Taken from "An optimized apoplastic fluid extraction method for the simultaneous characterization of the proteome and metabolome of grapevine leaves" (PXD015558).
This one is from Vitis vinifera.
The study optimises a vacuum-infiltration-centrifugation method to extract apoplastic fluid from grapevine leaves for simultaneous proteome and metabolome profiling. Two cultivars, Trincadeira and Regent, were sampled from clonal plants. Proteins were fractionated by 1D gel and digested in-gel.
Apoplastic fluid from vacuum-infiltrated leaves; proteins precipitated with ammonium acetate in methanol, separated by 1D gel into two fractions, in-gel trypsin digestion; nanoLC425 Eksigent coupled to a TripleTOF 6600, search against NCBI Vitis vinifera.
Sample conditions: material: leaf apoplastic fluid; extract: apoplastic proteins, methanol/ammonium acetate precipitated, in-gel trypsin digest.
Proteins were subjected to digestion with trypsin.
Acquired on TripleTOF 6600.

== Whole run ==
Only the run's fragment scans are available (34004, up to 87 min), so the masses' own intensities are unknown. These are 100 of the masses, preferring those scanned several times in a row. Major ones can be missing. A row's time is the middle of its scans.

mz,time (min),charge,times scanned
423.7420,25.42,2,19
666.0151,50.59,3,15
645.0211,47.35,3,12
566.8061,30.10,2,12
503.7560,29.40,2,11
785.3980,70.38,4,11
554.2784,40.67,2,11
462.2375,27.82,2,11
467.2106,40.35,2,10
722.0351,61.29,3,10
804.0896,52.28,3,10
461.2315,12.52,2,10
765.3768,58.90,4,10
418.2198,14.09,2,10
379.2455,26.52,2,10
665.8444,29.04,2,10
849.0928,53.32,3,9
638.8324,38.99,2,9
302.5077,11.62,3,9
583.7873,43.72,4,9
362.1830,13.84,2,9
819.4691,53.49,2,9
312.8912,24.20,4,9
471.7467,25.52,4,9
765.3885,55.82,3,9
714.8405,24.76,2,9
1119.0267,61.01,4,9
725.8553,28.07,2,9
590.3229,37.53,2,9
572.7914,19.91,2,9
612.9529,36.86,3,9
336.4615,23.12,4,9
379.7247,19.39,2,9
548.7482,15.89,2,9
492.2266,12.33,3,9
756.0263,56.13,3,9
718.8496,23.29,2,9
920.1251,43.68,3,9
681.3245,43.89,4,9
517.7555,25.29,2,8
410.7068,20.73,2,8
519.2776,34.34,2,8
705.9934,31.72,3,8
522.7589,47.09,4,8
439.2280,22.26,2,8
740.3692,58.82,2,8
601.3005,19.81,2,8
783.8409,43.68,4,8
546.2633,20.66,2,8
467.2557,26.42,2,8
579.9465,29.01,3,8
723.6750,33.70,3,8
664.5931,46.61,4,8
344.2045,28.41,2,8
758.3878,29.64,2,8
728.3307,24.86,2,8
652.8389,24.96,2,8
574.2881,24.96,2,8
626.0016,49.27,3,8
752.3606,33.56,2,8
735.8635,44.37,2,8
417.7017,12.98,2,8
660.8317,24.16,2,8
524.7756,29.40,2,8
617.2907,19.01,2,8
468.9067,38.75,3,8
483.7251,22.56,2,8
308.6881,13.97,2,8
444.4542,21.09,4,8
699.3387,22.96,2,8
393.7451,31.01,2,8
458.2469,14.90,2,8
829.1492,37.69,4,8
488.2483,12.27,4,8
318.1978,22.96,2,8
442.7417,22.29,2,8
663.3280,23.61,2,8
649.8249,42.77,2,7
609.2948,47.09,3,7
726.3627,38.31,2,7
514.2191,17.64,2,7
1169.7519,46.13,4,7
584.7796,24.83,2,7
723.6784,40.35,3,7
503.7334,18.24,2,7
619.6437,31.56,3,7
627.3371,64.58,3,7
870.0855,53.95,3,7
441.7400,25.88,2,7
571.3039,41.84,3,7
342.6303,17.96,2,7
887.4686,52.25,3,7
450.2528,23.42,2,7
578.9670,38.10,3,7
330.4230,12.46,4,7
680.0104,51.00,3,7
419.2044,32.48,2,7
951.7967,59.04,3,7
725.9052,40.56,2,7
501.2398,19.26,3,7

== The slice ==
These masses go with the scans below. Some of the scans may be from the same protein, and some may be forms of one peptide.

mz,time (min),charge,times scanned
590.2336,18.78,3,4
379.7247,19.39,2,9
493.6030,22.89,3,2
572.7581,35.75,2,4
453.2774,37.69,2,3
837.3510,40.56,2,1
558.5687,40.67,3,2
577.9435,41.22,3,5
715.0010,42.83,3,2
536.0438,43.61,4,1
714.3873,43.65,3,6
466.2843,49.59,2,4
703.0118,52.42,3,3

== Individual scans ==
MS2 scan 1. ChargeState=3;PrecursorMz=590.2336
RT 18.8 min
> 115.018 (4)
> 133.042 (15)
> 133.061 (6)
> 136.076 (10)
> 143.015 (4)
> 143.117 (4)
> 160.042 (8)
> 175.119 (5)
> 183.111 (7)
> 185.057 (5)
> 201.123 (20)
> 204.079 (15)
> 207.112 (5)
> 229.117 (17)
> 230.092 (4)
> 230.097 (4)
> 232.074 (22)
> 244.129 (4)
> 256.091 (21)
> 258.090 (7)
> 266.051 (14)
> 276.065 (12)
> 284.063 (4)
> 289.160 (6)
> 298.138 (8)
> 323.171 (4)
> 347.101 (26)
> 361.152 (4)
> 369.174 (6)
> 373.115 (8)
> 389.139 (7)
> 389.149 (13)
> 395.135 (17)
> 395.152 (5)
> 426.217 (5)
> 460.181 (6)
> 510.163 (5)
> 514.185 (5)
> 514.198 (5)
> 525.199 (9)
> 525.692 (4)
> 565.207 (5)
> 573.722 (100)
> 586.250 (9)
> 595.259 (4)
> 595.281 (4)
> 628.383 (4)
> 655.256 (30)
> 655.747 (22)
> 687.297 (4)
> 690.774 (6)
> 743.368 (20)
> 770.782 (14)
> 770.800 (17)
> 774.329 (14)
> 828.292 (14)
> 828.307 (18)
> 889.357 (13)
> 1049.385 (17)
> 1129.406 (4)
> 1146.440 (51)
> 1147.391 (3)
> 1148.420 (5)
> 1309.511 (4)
Rank 1: IDC(+57.02)AYPC(+57.02)DSTC(+57.02)HNR
Assignment confidence: 99%
Close rivals: none
Source protein: Pectin acetylesterase (VitviT2T_002867, A0ABY9BK45)
Assigned peaks:
  175.12 y1 +R
  289.16 y2 +N
  426.22 y3 +H
  586.25 y4 +C(+57.02)
  687.30 y5 +T
  774.33 y6 +S
  889.36 y7 +D
  1049.39 y8 +C(+57.02)
  525.20 y8++
  1146.44 y9 +P
  573.72 y9++
  1309.51 y10 +Y
  655.26 y10++
  690.77 y11++ +A
  770.78 y12++ +C(+57.02)
  514.20 y12+++
  828.31 y13++ +D
  229.12 b2 +ID
  389.15 b3 +C(+57.02)
  460.18 b4 +A
  1129.41 y9-NH3
  565.21 y9-NH3++
  201.12 a2
  361.15 a3
  204.08 internal C(+57.02)A-CO
  230.10 internal PC(+57.02)-CO
  232.07 internal C(+57.02)A
  258.09 internal PC(+57.02)
  276.07 internal DC(+57.02)
  347.10 internal DC(+57.02)A
  373.12 internal PC(+57.02)D
  395.14 internal C(+57.02)AY
  510.16 internal DC(+57.02)AY
  133.04 C(cam) immonium
  136.08 Y immonium
  525.69 y8++ isotope
  655.75 y10++ isotope

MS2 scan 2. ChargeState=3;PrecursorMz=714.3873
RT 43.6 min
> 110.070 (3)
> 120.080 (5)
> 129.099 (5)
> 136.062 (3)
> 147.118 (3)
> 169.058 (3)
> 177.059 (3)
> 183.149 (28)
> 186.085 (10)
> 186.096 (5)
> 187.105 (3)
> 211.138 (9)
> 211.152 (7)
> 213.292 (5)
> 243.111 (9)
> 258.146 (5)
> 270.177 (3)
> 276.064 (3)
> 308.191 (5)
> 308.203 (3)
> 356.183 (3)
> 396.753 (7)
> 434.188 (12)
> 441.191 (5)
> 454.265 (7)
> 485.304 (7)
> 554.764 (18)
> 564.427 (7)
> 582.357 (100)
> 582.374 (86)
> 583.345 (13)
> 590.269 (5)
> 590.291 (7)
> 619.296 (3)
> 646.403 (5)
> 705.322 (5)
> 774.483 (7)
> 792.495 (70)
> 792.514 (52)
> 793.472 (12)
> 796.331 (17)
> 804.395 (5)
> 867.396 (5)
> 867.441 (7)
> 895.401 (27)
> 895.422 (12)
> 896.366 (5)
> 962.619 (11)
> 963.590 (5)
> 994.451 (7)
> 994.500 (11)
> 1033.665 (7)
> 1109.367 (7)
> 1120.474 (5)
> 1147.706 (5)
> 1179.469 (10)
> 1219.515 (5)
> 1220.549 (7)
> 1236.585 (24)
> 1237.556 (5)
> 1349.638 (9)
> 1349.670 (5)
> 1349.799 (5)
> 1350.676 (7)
Rank 1: VLGHDNC(+57.02)VVNAGLPLPPLQK
Assignment confidence: 99%
Close rivals: none
Source protein: Uncharacterized protein (VvCHDp001266_1, A0A438FRC9)
Assigned peaks:
  147.12 y1 +K
  485.30 y4 +PLQ
  582.36 y5 +P
  792.50 y7 +PL
  396.75 y7++
  962.62 y9 +GL
  1033.67 y10 +A
  1147.71 y11 +N
  270.18 b3 +VLG
  796.33 b7
  895.40 b8 +V
  994.50 b9 +V
  554.76 b10++ +N
  590.29 b11++ +A
  1236.59 b12 +G
  1349.67 b13 +L
  258.15 y2-NH3
  619.30 b6-NH3
  1219.52 b12-NH3
  186.09 internal NA
  243.11 internal NAG
  308.20 internal PLP
  646.40 internal PLPPLQ
  110.07 H immonium
  1350.68 b13 isotope

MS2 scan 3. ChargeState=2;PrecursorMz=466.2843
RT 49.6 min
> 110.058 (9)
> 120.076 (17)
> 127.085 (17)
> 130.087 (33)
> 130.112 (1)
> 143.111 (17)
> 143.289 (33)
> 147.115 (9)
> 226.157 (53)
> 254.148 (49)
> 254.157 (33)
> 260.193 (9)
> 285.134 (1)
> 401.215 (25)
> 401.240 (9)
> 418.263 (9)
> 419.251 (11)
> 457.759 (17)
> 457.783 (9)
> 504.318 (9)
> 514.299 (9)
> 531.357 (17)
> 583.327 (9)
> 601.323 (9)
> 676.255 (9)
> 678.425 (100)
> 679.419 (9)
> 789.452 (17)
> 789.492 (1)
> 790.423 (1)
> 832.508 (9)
Rank 1: (+26.02)-VQFLSAIK
Assignment confidence: 90%
Close rivals: none
Source protein: Pectin acetylesterase (VitviT2T_002867, A0ABY9BK45)
Assigned peaks:
  147.12 y1 +K
  260.19 y2 +I
  418.26 y4 +SA
  531.36 y5 +L
  678.43 y6 +F
  254.15 b2 +(+26.02)-VQ
  401.22 b3 +F
  514.30 b4 +L
  601.32 b5 +S
  130.09 y1-NH3
  401.24 y4-NH3
  789.45 y7-NH3
  583.33 b5-H2O
  226.16 a2
  457.78 prec-NH3++
  679.42 y6 isotope

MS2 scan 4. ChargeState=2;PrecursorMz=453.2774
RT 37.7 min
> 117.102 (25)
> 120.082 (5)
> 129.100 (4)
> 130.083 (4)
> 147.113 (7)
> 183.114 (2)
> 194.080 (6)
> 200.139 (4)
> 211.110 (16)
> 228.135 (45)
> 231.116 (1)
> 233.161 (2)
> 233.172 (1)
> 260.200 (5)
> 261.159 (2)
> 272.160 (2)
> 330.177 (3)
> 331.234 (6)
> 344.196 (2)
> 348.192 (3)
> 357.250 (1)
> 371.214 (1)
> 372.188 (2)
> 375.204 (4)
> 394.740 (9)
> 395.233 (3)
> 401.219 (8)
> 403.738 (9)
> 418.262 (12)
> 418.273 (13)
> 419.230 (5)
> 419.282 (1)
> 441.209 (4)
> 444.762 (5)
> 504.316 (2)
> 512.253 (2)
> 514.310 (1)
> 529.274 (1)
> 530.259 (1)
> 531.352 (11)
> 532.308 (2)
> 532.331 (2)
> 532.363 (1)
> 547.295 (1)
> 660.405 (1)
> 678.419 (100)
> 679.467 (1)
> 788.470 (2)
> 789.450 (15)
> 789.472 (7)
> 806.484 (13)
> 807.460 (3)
Compared with scan 3, the neutral mass is about 26.01 Da lighter. Shared peaks include that scan's y1, y2, y4, y5 and y6. Moved by the same mass: scan 3's b2 to 228.14, b3 to 375.20.
Rank 1: VQFLSAIK
Assignment confidence: 99%
Close rivals: none
Source protein: Pectin acetylesterase (VitviT2T_002867, A0ABY9BK45)
Assigned peaks:
  147.11 y1 +K
  260.20 y2 +I
  331.23 y3 +A
  418.26 y4 +S
  531.35 y5 +L
  678.42 y6 +F
  806.48 y7 +Q
  403.74 y7++
  228.14 b2 +VQ
  375.20 b3 +F
  129.10 y1-H2O
  130.08 y1-NH3
  660.41 y6-H2O
  788.47 y7-H2O
  789.45 y7-NH3
  394.74 y7-H2O++
  395.23 y7-NH3++
  211.11 b2-NH3
  200.14 a2
  444.76 prec-NH3++
  233.16 internal FL-CO
  261.16 internal FL
  272.16 internal LSA
  330.18 internal FLS-H2O
  348.19 internal FLS
  419.23 internal FLSA
  120.08 F immonium
  532.36 y5 isotope

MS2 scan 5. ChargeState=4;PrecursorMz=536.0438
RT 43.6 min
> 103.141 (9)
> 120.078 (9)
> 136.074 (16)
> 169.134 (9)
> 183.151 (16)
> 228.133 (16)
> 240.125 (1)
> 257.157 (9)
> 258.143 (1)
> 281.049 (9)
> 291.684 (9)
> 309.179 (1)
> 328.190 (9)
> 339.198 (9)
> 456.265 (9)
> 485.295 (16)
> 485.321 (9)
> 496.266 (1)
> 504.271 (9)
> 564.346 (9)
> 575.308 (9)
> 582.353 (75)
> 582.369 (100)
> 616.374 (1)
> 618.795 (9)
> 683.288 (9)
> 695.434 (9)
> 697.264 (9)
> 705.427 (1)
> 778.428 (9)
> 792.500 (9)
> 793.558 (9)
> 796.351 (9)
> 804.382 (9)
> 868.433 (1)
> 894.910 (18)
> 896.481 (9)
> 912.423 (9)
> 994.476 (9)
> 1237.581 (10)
Rank 1: VLGHDNC(+57.02)VVNAGLPLPPLQK
Assignment confidence: 90%
Close rivals: none
Source protein: Uncharacterized protein (VvCHDp001266_1, A0A438FRC9)
Assigned peaks:
  485.32 y4
  582.37 y5 +P
  291.68 y5++
  695.43 y6 +L
  792.50 y7 +P
  796.35 b7
  994.48 b9 +VV
  618.80 b12++ +NAG
  257.16 y2-H2O
  258.14 y2-NH3
  504.27 b5-H2O
  868.43 b17-H2O++
  339.20 internal PLQ

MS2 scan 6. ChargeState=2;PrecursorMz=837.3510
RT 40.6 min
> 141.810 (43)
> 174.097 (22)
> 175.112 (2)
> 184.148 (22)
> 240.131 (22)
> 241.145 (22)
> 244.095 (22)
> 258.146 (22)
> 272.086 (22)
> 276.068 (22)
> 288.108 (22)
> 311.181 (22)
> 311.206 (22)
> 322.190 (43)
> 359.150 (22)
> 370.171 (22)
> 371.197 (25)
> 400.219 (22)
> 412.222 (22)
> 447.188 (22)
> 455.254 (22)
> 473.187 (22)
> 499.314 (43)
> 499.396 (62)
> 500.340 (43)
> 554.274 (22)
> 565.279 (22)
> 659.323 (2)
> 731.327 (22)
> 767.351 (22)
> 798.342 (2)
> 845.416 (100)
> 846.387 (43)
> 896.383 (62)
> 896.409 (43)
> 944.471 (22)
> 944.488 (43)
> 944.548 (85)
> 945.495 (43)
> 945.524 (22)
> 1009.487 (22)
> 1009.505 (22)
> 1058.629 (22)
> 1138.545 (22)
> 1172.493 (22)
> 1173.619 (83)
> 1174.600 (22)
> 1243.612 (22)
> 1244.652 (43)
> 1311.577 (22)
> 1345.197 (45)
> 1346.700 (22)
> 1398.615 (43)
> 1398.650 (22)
Rank 1: DC(+57.02)SSSQLEAMQDFR
Assignment confidence: 99%
Close rivals: none
Source protein: Pectin acetylesterase (VitviT2T_002867, A0ABY9BK45)
Assigned peaks:
  322.19 y2 +FR
  565.28 y4 +QD
  767.35 y6 +AM
  896.38 y7 +E
  1009.49 y8 +L
  1311.58 y11 +SSQ
  1398.62 y12 +S
  276.07 b2 +DC(+57.02)

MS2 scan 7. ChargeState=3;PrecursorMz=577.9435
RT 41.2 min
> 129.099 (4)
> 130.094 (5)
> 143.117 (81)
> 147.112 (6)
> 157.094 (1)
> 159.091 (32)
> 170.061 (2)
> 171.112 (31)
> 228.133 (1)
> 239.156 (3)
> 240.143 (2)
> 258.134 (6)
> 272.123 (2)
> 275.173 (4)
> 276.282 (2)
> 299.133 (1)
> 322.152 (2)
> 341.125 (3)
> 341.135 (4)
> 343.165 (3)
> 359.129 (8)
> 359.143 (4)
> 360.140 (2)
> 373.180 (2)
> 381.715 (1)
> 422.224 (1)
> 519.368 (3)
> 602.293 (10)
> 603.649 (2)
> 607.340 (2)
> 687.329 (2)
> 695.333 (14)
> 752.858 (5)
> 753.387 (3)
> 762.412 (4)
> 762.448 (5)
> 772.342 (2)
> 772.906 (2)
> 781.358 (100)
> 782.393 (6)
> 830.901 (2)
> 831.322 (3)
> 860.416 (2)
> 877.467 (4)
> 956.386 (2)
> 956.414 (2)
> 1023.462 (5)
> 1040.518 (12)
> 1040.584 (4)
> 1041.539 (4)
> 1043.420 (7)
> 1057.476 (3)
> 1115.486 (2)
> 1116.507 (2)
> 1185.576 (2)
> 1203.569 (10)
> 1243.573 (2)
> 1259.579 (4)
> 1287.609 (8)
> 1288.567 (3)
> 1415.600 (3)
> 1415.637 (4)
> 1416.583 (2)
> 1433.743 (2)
Rank 1: AVGDWYYDRSPFQK
Assignment confidence: 99%
Close rivals: none
Source protein: Pectin acetylesterase (VitviT2T_002867, A0ABY9BK45)
Assigned peaks:
  147.11 y1 +K
  275.17 y2 +Q
  422.22 y3 +F
  762.41 y6 +RSP
  381.72 y6++
  877.47 y7 +D
  1040.52 y8 +Y
  1203.57 y9 +Y
  602.29 y9++
  695.33 y10++ +W
  752.86 y11++ +D
  781.36 y12++ +G
  830.90 y13++ +V
  171.11 b2 +AV
  228.13 b3 +G
  343.17 b4 +D
  129.10 y1-H2O
  860.42 y7-NH3
  1023.46 y8-NH3
  1185.58 y9-H2O
  772.34 y12-H2O++
  143.12 a2
  157.09 internal VG
  272.12 internal VGD
  359.13 internal GDW
  159.09 W immonium
  1041.54 y8 isotope

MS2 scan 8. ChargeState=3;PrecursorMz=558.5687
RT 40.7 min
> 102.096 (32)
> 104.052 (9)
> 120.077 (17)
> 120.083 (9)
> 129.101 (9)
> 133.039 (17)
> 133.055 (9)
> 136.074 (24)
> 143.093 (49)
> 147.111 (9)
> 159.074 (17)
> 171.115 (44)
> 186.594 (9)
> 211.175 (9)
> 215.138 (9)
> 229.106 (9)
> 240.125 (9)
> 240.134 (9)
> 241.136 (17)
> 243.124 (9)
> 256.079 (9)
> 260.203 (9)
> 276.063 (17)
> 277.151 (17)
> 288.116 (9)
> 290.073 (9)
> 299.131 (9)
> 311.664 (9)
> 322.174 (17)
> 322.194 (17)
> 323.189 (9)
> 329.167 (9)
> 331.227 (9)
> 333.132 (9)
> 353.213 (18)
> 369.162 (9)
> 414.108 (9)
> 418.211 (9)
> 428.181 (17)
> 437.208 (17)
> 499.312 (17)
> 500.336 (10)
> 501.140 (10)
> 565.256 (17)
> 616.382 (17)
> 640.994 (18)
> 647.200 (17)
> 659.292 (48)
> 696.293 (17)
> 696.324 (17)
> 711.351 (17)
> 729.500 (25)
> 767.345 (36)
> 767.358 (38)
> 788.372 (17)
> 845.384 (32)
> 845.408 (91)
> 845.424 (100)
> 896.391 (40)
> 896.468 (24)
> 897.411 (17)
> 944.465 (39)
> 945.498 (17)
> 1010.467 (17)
Same neutral mass as scan 6, at another charge and at about the same time. The peaks in common include that scan's b2, y2, y6 and y7.
Rank 1: DC(+57.02)SSSQLEAMQDFR
Assignment confidence: 99%
Close rivals: none
Source protein: Pectin acetylesterase (VitviT2T_002867, A0ABY9BK45)
Assigned peaks:
  322.19 y2 +FR
  437.21 y3 +D
  565.26 y4 +Q
  696.32 y5 +M
  767.35 y6 +A
  896.39 y7 +E
  276.06 b2 +DC(+57.02)
  647.20 b6-H2O
  104.05 M immonium
  120.08 F immonium
  133.04 C(cam) immonium

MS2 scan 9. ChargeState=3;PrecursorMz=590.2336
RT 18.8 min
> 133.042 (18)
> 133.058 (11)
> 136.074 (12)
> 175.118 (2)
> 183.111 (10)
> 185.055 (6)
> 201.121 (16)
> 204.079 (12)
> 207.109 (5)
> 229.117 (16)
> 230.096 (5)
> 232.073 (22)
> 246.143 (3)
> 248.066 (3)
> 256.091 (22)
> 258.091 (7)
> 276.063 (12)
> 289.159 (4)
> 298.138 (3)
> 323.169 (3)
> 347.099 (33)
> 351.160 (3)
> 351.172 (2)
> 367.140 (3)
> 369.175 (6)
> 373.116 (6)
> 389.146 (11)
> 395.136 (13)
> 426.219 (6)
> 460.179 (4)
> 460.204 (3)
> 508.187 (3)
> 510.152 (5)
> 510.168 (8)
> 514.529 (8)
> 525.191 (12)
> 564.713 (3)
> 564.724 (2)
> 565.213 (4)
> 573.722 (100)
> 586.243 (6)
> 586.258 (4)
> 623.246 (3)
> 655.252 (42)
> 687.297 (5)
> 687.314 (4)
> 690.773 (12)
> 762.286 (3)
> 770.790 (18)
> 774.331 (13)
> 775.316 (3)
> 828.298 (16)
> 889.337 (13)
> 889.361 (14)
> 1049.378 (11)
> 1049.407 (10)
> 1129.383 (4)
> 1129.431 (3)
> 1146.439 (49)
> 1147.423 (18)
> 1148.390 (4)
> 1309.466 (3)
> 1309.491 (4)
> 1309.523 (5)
The same precursor as scan 1 and at about the same time. The peaks in common include scan 1's y8++, y9, y9++, y10, y10++, y11++, y12++ and y13++.
Rank 1: IDC(+57.02)AYPC(+57.02)DSTC(+57.02)HNR
Assignment confidence: 99%
Close rivals: none
Source protein: Pectin acetylesterase (VitviT2T_002867, A0ABY9BK45)
Assigned peaks:
  175.12 y1 +R
  289.16 y2 +N
  426.22 y3 +H
  586.26 y4 +C(+57.02)
  687.30 y5 +T
  774.33 y6 +S
  889.36 y7 +D
  1049.38 y8 +C(+57.02)
  525.19 y8++
  1146.44 y9 +P
  573.72 y9++
  1309.49 y10 +Y
  655.25 y10++
  690.77 y11++ +A
  770.79 y12++ +C(+57.02)
  828.30 y13++ +D
  229.12 b2 +ID
  389.15 b3 +C(+57.02)
  460.18 b4 +A
  623.25 b5 +Y
  1129.43 y9-NH3
  564.72 y9-H2O++
  565.21 y9-NH3++
  762.29 y12-NH3++
  201.12 a2
  204.08 internal C(+57.02)A-CO
  230.10 internal PC(+57.02)-CO
  232.07 internal C(+57.02)A
  248.07 internal DC(+57.02)-CO
  258.09 internal PC(+57.02)
  276.06 internal DC(+57.02)
  347.10 internal DC(+57.02)A
  373.12 internal PC(+57.02)D
  395.14 internal C(+57.02)AY
  510.17 internal DC(+57.02)AY
  133.04 C(cam) immonium
  136.07 Y immonium

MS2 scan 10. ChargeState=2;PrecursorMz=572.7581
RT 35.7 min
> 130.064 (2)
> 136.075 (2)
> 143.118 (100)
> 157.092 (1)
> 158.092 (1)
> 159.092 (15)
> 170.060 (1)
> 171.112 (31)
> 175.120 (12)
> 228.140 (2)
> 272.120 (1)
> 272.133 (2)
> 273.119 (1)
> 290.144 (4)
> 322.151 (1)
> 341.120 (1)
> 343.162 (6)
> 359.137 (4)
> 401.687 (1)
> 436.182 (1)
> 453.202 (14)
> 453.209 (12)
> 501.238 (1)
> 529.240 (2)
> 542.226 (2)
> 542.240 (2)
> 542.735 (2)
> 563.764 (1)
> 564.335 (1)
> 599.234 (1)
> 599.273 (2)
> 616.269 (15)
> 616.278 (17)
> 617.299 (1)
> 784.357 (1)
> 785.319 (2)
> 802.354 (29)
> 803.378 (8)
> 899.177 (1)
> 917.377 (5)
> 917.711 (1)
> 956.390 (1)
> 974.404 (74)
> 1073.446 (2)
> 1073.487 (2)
Against scan 7, the neutral mass is about 587.31 Da lighter. Shared peaks include scan 7's b2, b3 and b4. Moved by the same mass, divided by the ion's charge: scan 7's y8 to 453.21 (y3 here), y9 to 616.27 (y4 here), y10++ to 401.69 (y5++ here).
Rank 1: AVGDWYYDR
Assignment confidence: 99%
Close rivals: none
Source protein: Pectin acetylesterase (VitviT2T_002867, A0ABY9BK45)
Assigned peaks:
  175.12 y1 +R
  290.14 y2 +D
  453.21 y3 +Y
  616.27 y4 +Y
  802.35 y5 +W
  401.69 y5++
  917.38 y6 +D
  974.40 y7 +G
  1073.49 y8 +V
  171.11 b2 +AV
  228.14 b3 +G
  343.16 b4 +D
  529.24 b5 +W
  158.09 y1-NH3
  272.13 y2-H2O
  273.12 y2-NH3
  436.18 y3-NH3
  599.23 y4-NH3
  784.36 y5-H2O
  785.32 y5-NH3
  956.39 y7-H2O
  143.12 a2
  563.76 prec-H2O++
  272.12 internal VGD
  359.14 internal GDW
  136.08 Y immonium
  159.09 W immonium

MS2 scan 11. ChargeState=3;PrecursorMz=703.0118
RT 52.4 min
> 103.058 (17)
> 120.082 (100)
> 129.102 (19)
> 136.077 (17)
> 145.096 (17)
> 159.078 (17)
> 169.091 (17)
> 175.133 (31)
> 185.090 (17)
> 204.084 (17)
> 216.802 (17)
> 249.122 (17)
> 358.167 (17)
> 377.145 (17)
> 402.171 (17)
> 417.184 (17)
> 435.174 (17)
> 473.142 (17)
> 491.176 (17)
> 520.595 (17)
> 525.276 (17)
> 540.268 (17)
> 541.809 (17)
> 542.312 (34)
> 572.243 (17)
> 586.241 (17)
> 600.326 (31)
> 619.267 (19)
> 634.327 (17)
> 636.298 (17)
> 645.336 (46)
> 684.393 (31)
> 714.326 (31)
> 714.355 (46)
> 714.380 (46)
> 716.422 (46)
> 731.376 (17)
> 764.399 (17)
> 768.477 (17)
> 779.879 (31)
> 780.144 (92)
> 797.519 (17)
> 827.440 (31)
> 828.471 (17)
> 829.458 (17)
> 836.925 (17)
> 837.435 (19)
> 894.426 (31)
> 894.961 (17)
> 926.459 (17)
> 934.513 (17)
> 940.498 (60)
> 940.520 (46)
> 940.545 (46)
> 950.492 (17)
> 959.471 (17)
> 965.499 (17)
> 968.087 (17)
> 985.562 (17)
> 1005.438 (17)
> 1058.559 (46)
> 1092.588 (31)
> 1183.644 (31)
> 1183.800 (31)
Rank 1: ATFDNPDYDKLINYYVR
Assignment confidence: 99%
Close rivals: none
Source protein: Sedoheptulose-1,7-bisphosphatase, chloroplastic (VitviT2T_019358, A0ABY9D0U3)
Assigned peaks:
  600.33 y4
  714.36 y5 +N
  827.44 y6 +I
  940.52 y7 +L
  1183.64 y9 +DK
  731.38 y11++ +DY
  779.88 y12++ +P
  836.93 y13++ +N
  894.43 y14++ +D
  435.17 b4
  959.47 y15-NH3++
  417.18 b4-H2O
  145.10 a2
  377.15 internal FDN
  491.18 internal PDYD
  619.27 internal PDYDK
  120.08 F immonium
  136.08 Y immonium
  837.44 y13++ isotope

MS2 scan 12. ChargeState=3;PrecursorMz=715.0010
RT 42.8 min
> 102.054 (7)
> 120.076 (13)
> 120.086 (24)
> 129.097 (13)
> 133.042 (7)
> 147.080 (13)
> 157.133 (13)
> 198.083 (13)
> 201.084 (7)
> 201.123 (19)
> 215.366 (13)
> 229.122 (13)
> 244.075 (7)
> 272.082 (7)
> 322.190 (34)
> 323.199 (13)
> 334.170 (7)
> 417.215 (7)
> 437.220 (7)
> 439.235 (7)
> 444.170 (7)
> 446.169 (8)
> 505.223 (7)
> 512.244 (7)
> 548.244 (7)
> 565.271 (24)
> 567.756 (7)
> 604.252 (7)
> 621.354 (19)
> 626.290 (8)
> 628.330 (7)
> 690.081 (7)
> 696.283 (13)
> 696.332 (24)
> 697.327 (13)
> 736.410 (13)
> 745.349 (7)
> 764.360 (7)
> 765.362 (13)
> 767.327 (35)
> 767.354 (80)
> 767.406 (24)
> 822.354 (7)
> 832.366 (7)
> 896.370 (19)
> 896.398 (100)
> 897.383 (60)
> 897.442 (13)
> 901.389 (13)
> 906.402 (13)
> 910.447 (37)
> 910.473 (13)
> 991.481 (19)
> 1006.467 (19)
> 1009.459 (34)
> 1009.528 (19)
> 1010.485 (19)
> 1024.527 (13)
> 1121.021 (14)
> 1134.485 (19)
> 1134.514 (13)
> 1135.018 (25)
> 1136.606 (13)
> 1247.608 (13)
Against scan 6, this peptide measures about 469.29 Da heavier. The peaks in common include scan 6's y2, y4, y6 and y7. Shifted by that mass: that scan's b2 to 745.35 (b6 here).
Rank 1: LDIKDC(+57.02)SSSQLEAMQDFR
Assignment confidence: 99%
Close rivals: none
Source protein: Pectin acetylesterase (VitviT2T_002867, A0ABY9BK45)
Assigned peaks:
  322.19 y2 +FR
  437.22 y3 +D
  565.27 y4 +Q
  696.33 y5 +M
  767.35 y6 +A
  896.40 y7 +E
  1009.46 y8 +L
  505.22 y8++
  901.39 y15++
  229.12 b2 +LD
  745.35 b6
  832.37 b7 +S
  1006.47 b9 +SS
  1134.51 b10 +Q
  567.76 b10++
  1247.61 b11 +L
  548.24 y4-NH3
  991.48 y8-H2O
  604.25 y10-NH3++
  201.12 a2
  201.08 internal EA
  446.17 internal AMQD
  102.05 E immonium
  133.04 C(cam) immonium
  323.20 y2 isotope
  697.33 y5 isotope

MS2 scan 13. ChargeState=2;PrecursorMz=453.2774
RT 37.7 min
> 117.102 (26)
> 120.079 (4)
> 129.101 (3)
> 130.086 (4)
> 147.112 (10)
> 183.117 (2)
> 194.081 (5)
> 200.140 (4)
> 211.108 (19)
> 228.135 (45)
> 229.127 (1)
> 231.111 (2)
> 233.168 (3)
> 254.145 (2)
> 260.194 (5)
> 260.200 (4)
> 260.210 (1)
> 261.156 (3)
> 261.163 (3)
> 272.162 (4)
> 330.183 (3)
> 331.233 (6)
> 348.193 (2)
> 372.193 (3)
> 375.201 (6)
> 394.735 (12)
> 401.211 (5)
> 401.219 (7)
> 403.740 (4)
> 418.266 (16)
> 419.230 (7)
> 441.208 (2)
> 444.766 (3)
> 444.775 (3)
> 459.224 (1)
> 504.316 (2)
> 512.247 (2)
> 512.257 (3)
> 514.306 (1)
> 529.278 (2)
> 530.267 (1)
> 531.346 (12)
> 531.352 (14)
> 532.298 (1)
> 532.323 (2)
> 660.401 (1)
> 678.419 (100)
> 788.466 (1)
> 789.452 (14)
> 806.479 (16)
The same precursor as scan 4 and at about the same time. Shared peaks include that scan's y1, y2, y3, y4, y5, y6, y7 and y7++.
Rank 1: VQFLSAIK
Assignment confidence: 99%
Close rivals: none
Source protein: Pectin acetylesterase (VitviT2T_002867, A0ABY9BK45)
Assigned peaks:
  147.11 y1 +K
  260.19 y2 +I
  331.23 y3 +A
  418.27 y4 +S
  531.35 y5 +L
  678.42 y6 +F
  806.48 y7 +Q
  403.74 y7++
  228.14 b2 +VQ
  375.20 b3 +F
  129.10 y1-H2O
  130.09 y1-NH3
  660.40 y6-H2O
  788.47 y7-H2O
  789.45 y7-NH3
  394.74 y7-H2O++
  211.11 b2-NH3
  200.14 a2
  444.77 prec-NH3++
  233.17 internal FL-CO
  254.15 internal LSA-H2O
  261.16 internal FL
  272.16 internal LSA
  330.18 internal FLS-H2O
  348.19 internal FLS
  419.23 internal FLSA
  120.08 F immonium

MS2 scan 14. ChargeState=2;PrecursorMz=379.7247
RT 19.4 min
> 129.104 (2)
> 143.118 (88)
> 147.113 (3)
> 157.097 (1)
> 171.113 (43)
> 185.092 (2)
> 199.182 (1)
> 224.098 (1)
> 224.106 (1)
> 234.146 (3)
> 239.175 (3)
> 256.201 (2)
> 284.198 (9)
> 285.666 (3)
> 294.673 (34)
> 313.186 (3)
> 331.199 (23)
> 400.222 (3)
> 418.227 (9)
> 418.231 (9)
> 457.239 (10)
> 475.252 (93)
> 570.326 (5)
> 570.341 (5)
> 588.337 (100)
Rank 1: GLIGSPSK
Assignment confidence: 99%
Close rivals: none
Source protein: Pectin acetylesterase (VitviT2T_002867, A0ABY9BK45)
Assigned peaks:
  147.11 y1 +K
  234.15 y2 +S
  331.20 y3 +P
  418.23 y4 +S
  475.25 y5 +G
  588.34 y6 +I
  294.67 y6++
  171.11 b2 +GL
  284.20 b3 +I
  129.10 y1-H2O
  313.19 y3-H2O
  400.22 y4-H2O
  457.24 y5-H2O
  570.33 y6-H2O
  285.67 y6-H2O++
  143.12 a2
  256.20 a3
  157.10 internal SP-CO
  185.09 internal SP

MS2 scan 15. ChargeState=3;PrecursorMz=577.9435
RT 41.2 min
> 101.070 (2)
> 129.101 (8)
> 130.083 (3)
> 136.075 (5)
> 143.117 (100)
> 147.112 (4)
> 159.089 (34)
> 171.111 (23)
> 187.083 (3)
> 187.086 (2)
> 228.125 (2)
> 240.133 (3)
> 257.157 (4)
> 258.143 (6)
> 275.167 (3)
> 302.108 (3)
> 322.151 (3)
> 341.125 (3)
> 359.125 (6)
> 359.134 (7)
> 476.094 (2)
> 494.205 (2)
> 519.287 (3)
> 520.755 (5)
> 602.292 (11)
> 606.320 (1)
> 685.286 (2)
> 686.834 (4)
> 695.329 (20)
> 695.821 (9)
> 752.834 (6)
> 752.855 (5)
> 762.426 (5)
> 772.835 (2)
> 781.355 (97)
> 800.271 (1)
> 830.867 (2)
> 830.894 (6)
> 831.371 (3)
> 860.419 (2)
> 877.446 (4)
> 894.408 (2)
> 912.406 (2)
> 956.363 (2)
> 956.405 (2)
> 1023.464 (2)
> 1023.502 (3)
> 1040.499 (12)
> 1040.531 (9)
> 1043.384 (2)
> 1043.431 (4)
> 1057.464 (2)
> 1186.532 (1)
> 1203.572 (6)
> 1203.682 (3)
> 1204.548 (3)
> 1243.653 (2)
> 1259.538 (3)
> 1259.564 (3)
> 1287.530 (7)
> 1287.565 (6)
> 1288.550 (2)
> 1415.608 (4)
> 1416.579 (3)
The same precursor as scan 7 and at about the same time. Shared peaks include that scan's y6, y8, y9, y9++, y10++, y11++, y12++ and y13++.
Rank 1: AVGDWYYDRSPFQK
Assignment confidence: 99%
Close rivals: none
Source protein: Pectin acetylesterase (VitviT2T_002867, A0ABY9BK45)
Assigned peaks:
  147.11 y1 +K
  275.17 y2 +Q
  519.29 y4 +PF
  606.32 y5 +S
  762.43 y6 +R
  877.45 y7 +D
  1040.53 y8 +Y
  520.76 y8++
  1203.57 y9 +Y
  602.29 y9++
  695.33 y10++ +W
  752.86 y11++ +D
  781.36 y12++ +G
  830.89 y13++ +V
  171.11 b2 +AV
  129.10 y1-H2O
  130.08 y1-NH3
  257.16 y2-H2O
  258.14 y2-NH3
  860.42 y7-NH3
  1023.50 y8-NH3
  1186.53 y9-NH3
  686.83 y10-NH3++
  772.84 y12-NH3++
  143.12 a2
  302.11 internal DW
  359.13 internal GDW
  101.07 Q immonium
  136.08 Y immonium
  159.09 W immonium
  695.82 y10++ isotope

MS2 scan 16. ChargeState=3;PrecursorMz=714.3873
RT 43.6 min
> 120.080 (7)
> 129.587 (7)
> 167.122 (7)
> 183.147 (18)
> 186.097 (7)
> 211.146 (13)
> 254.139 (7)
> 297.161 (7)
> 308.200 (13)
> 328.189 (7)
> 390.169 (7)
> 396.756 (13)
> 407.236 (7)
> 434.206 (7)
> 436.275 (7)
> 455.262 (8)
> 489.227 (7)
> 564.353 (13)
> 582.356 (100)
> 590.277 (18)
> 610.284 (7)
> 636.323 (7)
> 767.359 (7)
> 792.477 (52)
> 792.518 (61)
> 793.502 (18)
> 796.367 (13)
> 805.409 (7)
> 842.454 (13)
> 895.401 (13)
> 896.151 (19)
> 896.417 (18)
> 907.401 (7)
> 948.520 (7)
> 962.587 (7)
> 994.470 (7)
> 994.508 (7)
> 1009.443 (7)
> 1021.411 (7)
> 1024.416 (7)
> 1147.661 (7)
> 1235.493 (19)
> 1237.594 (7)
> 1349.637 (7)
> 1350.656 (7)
The same precursor as scan 2 and at about the same time. The peaks in common include scan 2's b8, b11++, y5 and y7++.
Rank 1: VLGHDNC(+57.02)VVNAGLPLPPLQK
Assignment confidence: 90%
Close rivals: none
Source protein: Uncharacterized protein (VvCHDp001266_1, A0A438FRC9)
Assigned peaks:
  582.36 y5
  792.52 y7 +PL
  396.76 y7++
  962.59 y9 +GL
  1147.66 y11 +NA
  407.24 b4
  636.32 b6 +DN
  796.37 b7 +C(+57.02)
  895.40 b8 +V
  994.47 b9 +V
  590.28 b11++ +NA
  1349.64 b13 +GL
  390.17 b7-NH3++
  489.23 b9-NH3++
  610.28 b12-NH3++
  183.15 internal LP-CO
  211.15 internal LP
  1350.66 b13 isotope

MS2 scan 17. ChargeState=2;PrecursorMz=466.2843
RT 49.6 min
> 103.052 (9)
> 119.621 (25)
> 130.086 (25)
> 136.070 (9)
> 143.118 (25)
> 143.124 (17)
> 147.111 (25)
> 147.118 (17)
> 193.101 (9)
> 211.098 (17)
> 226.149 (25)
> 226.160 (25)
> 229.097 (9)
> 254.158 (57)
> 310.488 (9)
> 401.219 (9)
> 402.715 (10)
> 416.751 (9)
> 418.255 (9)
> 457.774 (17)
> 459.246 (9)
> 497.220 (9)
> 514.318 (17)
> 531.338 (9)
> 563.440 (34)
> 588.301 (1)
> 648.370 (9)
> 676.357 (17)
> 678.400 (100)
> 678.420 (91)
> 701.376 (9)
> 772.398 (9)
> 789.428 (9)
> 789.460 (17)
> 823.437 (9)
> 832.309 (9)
The same precursor as scan 3 and at about the same time. The peaks in common include scan 3's b3, y1, y4 and y6.
Rank 1: (+26.02)-VQFLSAIK
Assignment confidence: 85%
Close rivals: none
Source protein: Pectin acetylesterase (VitviT2T_002867, A0ABY9BK45)
Assigned peaks:
  147.11 y1 +K
  418.26 y4 +SAI
  531.34 y5 +L
  678.42 y6 +F
  254.16 b2 +(+26.02)-VQ
  401.22 b3 +F
  514.32 b4 +L
  130.09 y1-NH3
  789.46 y7-NH3
  226.16 a2
  457.77 prec-NH3++

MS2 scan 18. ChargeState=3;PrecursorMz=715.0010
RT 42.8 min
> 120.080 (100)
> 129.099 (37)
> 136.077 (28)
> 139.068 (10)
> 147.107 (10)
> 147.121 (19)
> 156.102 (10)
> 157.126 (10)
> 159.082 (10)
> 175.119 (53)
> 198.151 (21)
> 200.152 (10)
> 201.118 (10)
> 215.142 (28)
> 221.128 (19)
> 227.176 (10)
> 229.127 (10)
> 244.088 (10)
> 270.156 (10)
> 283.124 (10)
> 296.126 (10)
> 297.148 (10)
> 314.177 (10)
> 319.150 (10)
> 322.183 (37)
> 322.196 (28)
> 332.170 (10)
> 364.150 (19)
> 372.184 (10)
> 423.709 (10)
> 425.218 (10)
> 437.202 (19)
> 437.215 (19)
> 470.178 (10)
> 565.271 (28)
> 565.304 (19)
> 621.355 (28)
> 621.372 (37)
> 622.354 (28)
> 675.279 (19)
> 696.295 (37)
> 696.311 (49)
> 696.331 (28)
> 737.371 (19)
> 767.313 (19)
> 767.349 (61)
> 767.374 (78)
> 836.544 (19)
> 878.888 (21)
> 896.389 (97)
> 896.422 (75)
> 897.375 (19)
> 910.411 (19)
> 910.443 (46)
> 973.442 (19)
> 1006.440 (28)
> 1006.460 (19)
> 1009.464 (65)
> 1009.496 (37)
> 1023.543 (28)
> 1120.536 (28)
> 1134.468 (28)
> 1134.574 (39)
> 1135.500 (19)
Same precursor as scan 12 and at about the same time. Shared peaks include that scan's b2, b9, y2, y3, y4, y6, y7 and y8.
Rank 1: LDIKDC(+57.02)SSSQLEAMQDFR
Assignment confidence: 99%
Close rivals: none
Source protein: Pectin acetylesterase (VitviT2T_002867, A0ABY9BK45)
Assigned peaks:
  175.12 y1 +R
  322.18 y2 +F
  437.22 y3 +D
  565.27 y4 +Q
  696.31 y5 +M
  767.35 y6 +A
  896.39 y7 +E
  1009.46 y8 +L
  229.13 b2 +LD
  1006.46 b9
  1134.47 b10 +Q
  1120.54 y9-NH3
  1006.44 y17-H2O++
  201.12 a2
  120.08 F immonium

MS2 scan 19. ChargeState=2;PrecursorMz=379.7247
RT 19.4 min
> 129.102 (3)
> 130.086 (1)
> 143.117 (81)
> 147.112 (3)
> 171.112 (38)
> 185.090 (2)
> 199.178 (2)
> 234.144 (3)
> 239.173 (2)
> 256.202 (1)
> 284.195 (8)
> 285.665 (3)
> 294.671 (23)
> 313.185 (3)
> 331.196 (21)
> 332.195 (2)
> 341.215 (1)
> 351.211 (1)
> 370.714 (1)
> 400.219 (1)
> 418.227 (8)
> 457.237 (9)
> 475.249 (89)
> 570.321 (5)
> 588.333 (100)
Same precursor as scan 14 and at about the same time. Recurring here: scan 14's b3, y1, y2, y3, y4, y5, y6 and y6++.
Rank 1: GLIGSPSK
Assignment confidence: 99%
Close rivals: none
Source protein: Pectin acetylesterase (VitviT2T_002867, A0ABY9BK45)
Assigned peaks:
  147.11 y1 +K
  234.14 y2 +S
  331.20 y3 +P
  418.23 y4 +S
  475.25 y5 +G
  588.33 y6 +I
  294.67 y6++
  351.21 y7++ +L
  171.11 b2 +GL
  284.20 b3 +I
  341.22 b4 +G
  129.10 y1-H2O
  130.09 y1-NH3
  313.19 y3-H2O
  400.22 y4-H2O
  457.24 y5-H2O
  570.32 y6-H2O
  285.67 y6-H2O++
  143.12 a2
  256.20 a3
  370.71 prec-H2O++
  185.09 internal SP
  332.20 y3 isotope

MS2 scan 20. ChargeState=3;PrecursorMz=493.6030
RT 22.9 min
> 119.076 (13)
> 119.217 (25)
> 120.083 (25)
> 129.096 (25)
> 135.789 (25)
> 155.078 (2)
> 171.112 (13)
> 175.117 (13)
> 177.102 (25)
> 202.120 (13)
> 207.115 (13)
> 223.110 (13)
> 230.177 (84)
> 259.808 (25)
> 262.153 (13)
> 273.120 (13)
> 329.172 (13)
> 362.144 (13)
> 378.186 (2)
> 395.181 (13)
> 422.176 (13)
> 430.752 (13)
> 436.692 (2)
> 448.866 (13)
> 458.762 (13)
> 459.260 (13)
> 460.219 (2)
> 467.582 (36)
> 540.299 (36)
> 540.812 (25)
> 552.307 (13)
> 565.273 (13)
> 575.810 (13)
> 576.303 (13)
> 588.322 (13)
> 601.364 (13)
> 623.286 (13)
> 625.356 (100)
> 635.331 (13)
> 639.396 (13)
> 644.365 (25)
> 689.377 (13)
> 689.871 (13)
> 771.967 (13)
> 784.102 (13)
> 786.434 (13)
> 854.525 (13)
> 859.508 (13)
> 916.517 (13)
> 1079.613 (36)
Rank 1: TQVAYGSKNEIIR
Assignment confidence: 99%
Close rivals: none
Source protein: Sedoheptulose-1,7-bisphosphatase, chloroplastic (VitviT2T_019358, A0ABY9D0U3)
Assigned peaks:
  175.12 y1 +R
  644.37 y5
  859.51 y7 +SK
  916.52 y8 +G
  458.76 y8++
  1079.61 y9 +Y
  540.30 y9++
  575.81 y10++ +A
  625.36 y11++ +V
  689.38 y12++ +Q
  329.17 b3 +TQV
  202.12 a2
  459.26 y8++ isotope
  576.30 y10++ isotope
  689.87 y12++ isotope

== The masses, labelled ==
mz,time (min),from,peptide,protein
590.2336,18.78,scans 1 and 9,IDC(+57.02)AYPC(+57.02)DSTC(+57.02)HNR,Pectin acetylesterase (A0ABY9BK45)
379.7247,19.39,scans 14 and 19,GLIGSPSK,Pectin acetylesterase (A0ABY9BK45)
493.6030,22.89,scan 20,TQVAYGSKNEIIR,"Sedoheptulose-1,7-bisphosphatase, chloroplastic (A0ABY9D0U3)"
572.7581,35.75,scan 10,AVGDWYYDR,Pectin acetylesterase (A0ABY9BK45)
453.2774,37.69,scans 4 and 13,VQFLSAIK,Pectin acetylesterase (A0ABY9BK45)
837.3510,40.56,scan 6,DC(+57.02)SSSQLEAMQDFR,Pectin acetylesterase (A0ABY9BK45)
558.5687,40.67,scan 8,DC(+57.02)SSSQLEAMQDFR,Pectin acetylesterase (A0ABY9BK45)
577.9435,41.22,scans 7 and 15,AVGDWYYDRSPFQK,Pectin acetylesterase (A0ABY9BK45)
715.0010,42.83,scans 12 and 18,LDIKDC(+57.02)SSSQLEAMQDFR,Pectin acetylesterase (A0ABY9BK45)
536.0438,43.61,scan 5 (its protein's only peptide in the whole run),VLGHDNC(+57.02)VVNAGLPLPPLQK,Uncharacterized protein (A0A438FRC9) (rests on one peptide)
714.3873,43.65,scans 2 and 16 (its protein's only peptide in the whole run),VLGHDNC(+57.02)VVNAGLPLPPLQK,Uncharacterized protein (A0A438FRC9) (rests on one peptide)
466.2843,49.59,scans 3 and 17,(+26.02)-VQFLSAIK,Pectin acetylesterase (A0ABY9BK45)
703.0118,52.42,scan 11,ATFDNPDYDKLINYYVR,"Sedoheptulose-1,7-bisphosphatase, chloroplastic (A0ABY9D0U3)"

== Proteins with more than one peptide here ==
- Scans 1, 3, 4, 6, 7, 8, 9, 10, 12, 13, 14, 15, 17, 18 and 19: 7 peptides of Pectin acetylesterase (VitviT2T_002867, A0ABY9BK45). These scans cover residues 333-366 and 401-428 of its 576 residues.
- Scans 11 and 20: 2 peptides of Sedoheptulose-1,7-bisphosphatase, chloroplastic (VitviT2T_019358, A0ABY9D0U3). These scans cover residues 267-283 and 360-372 of its 547 residues.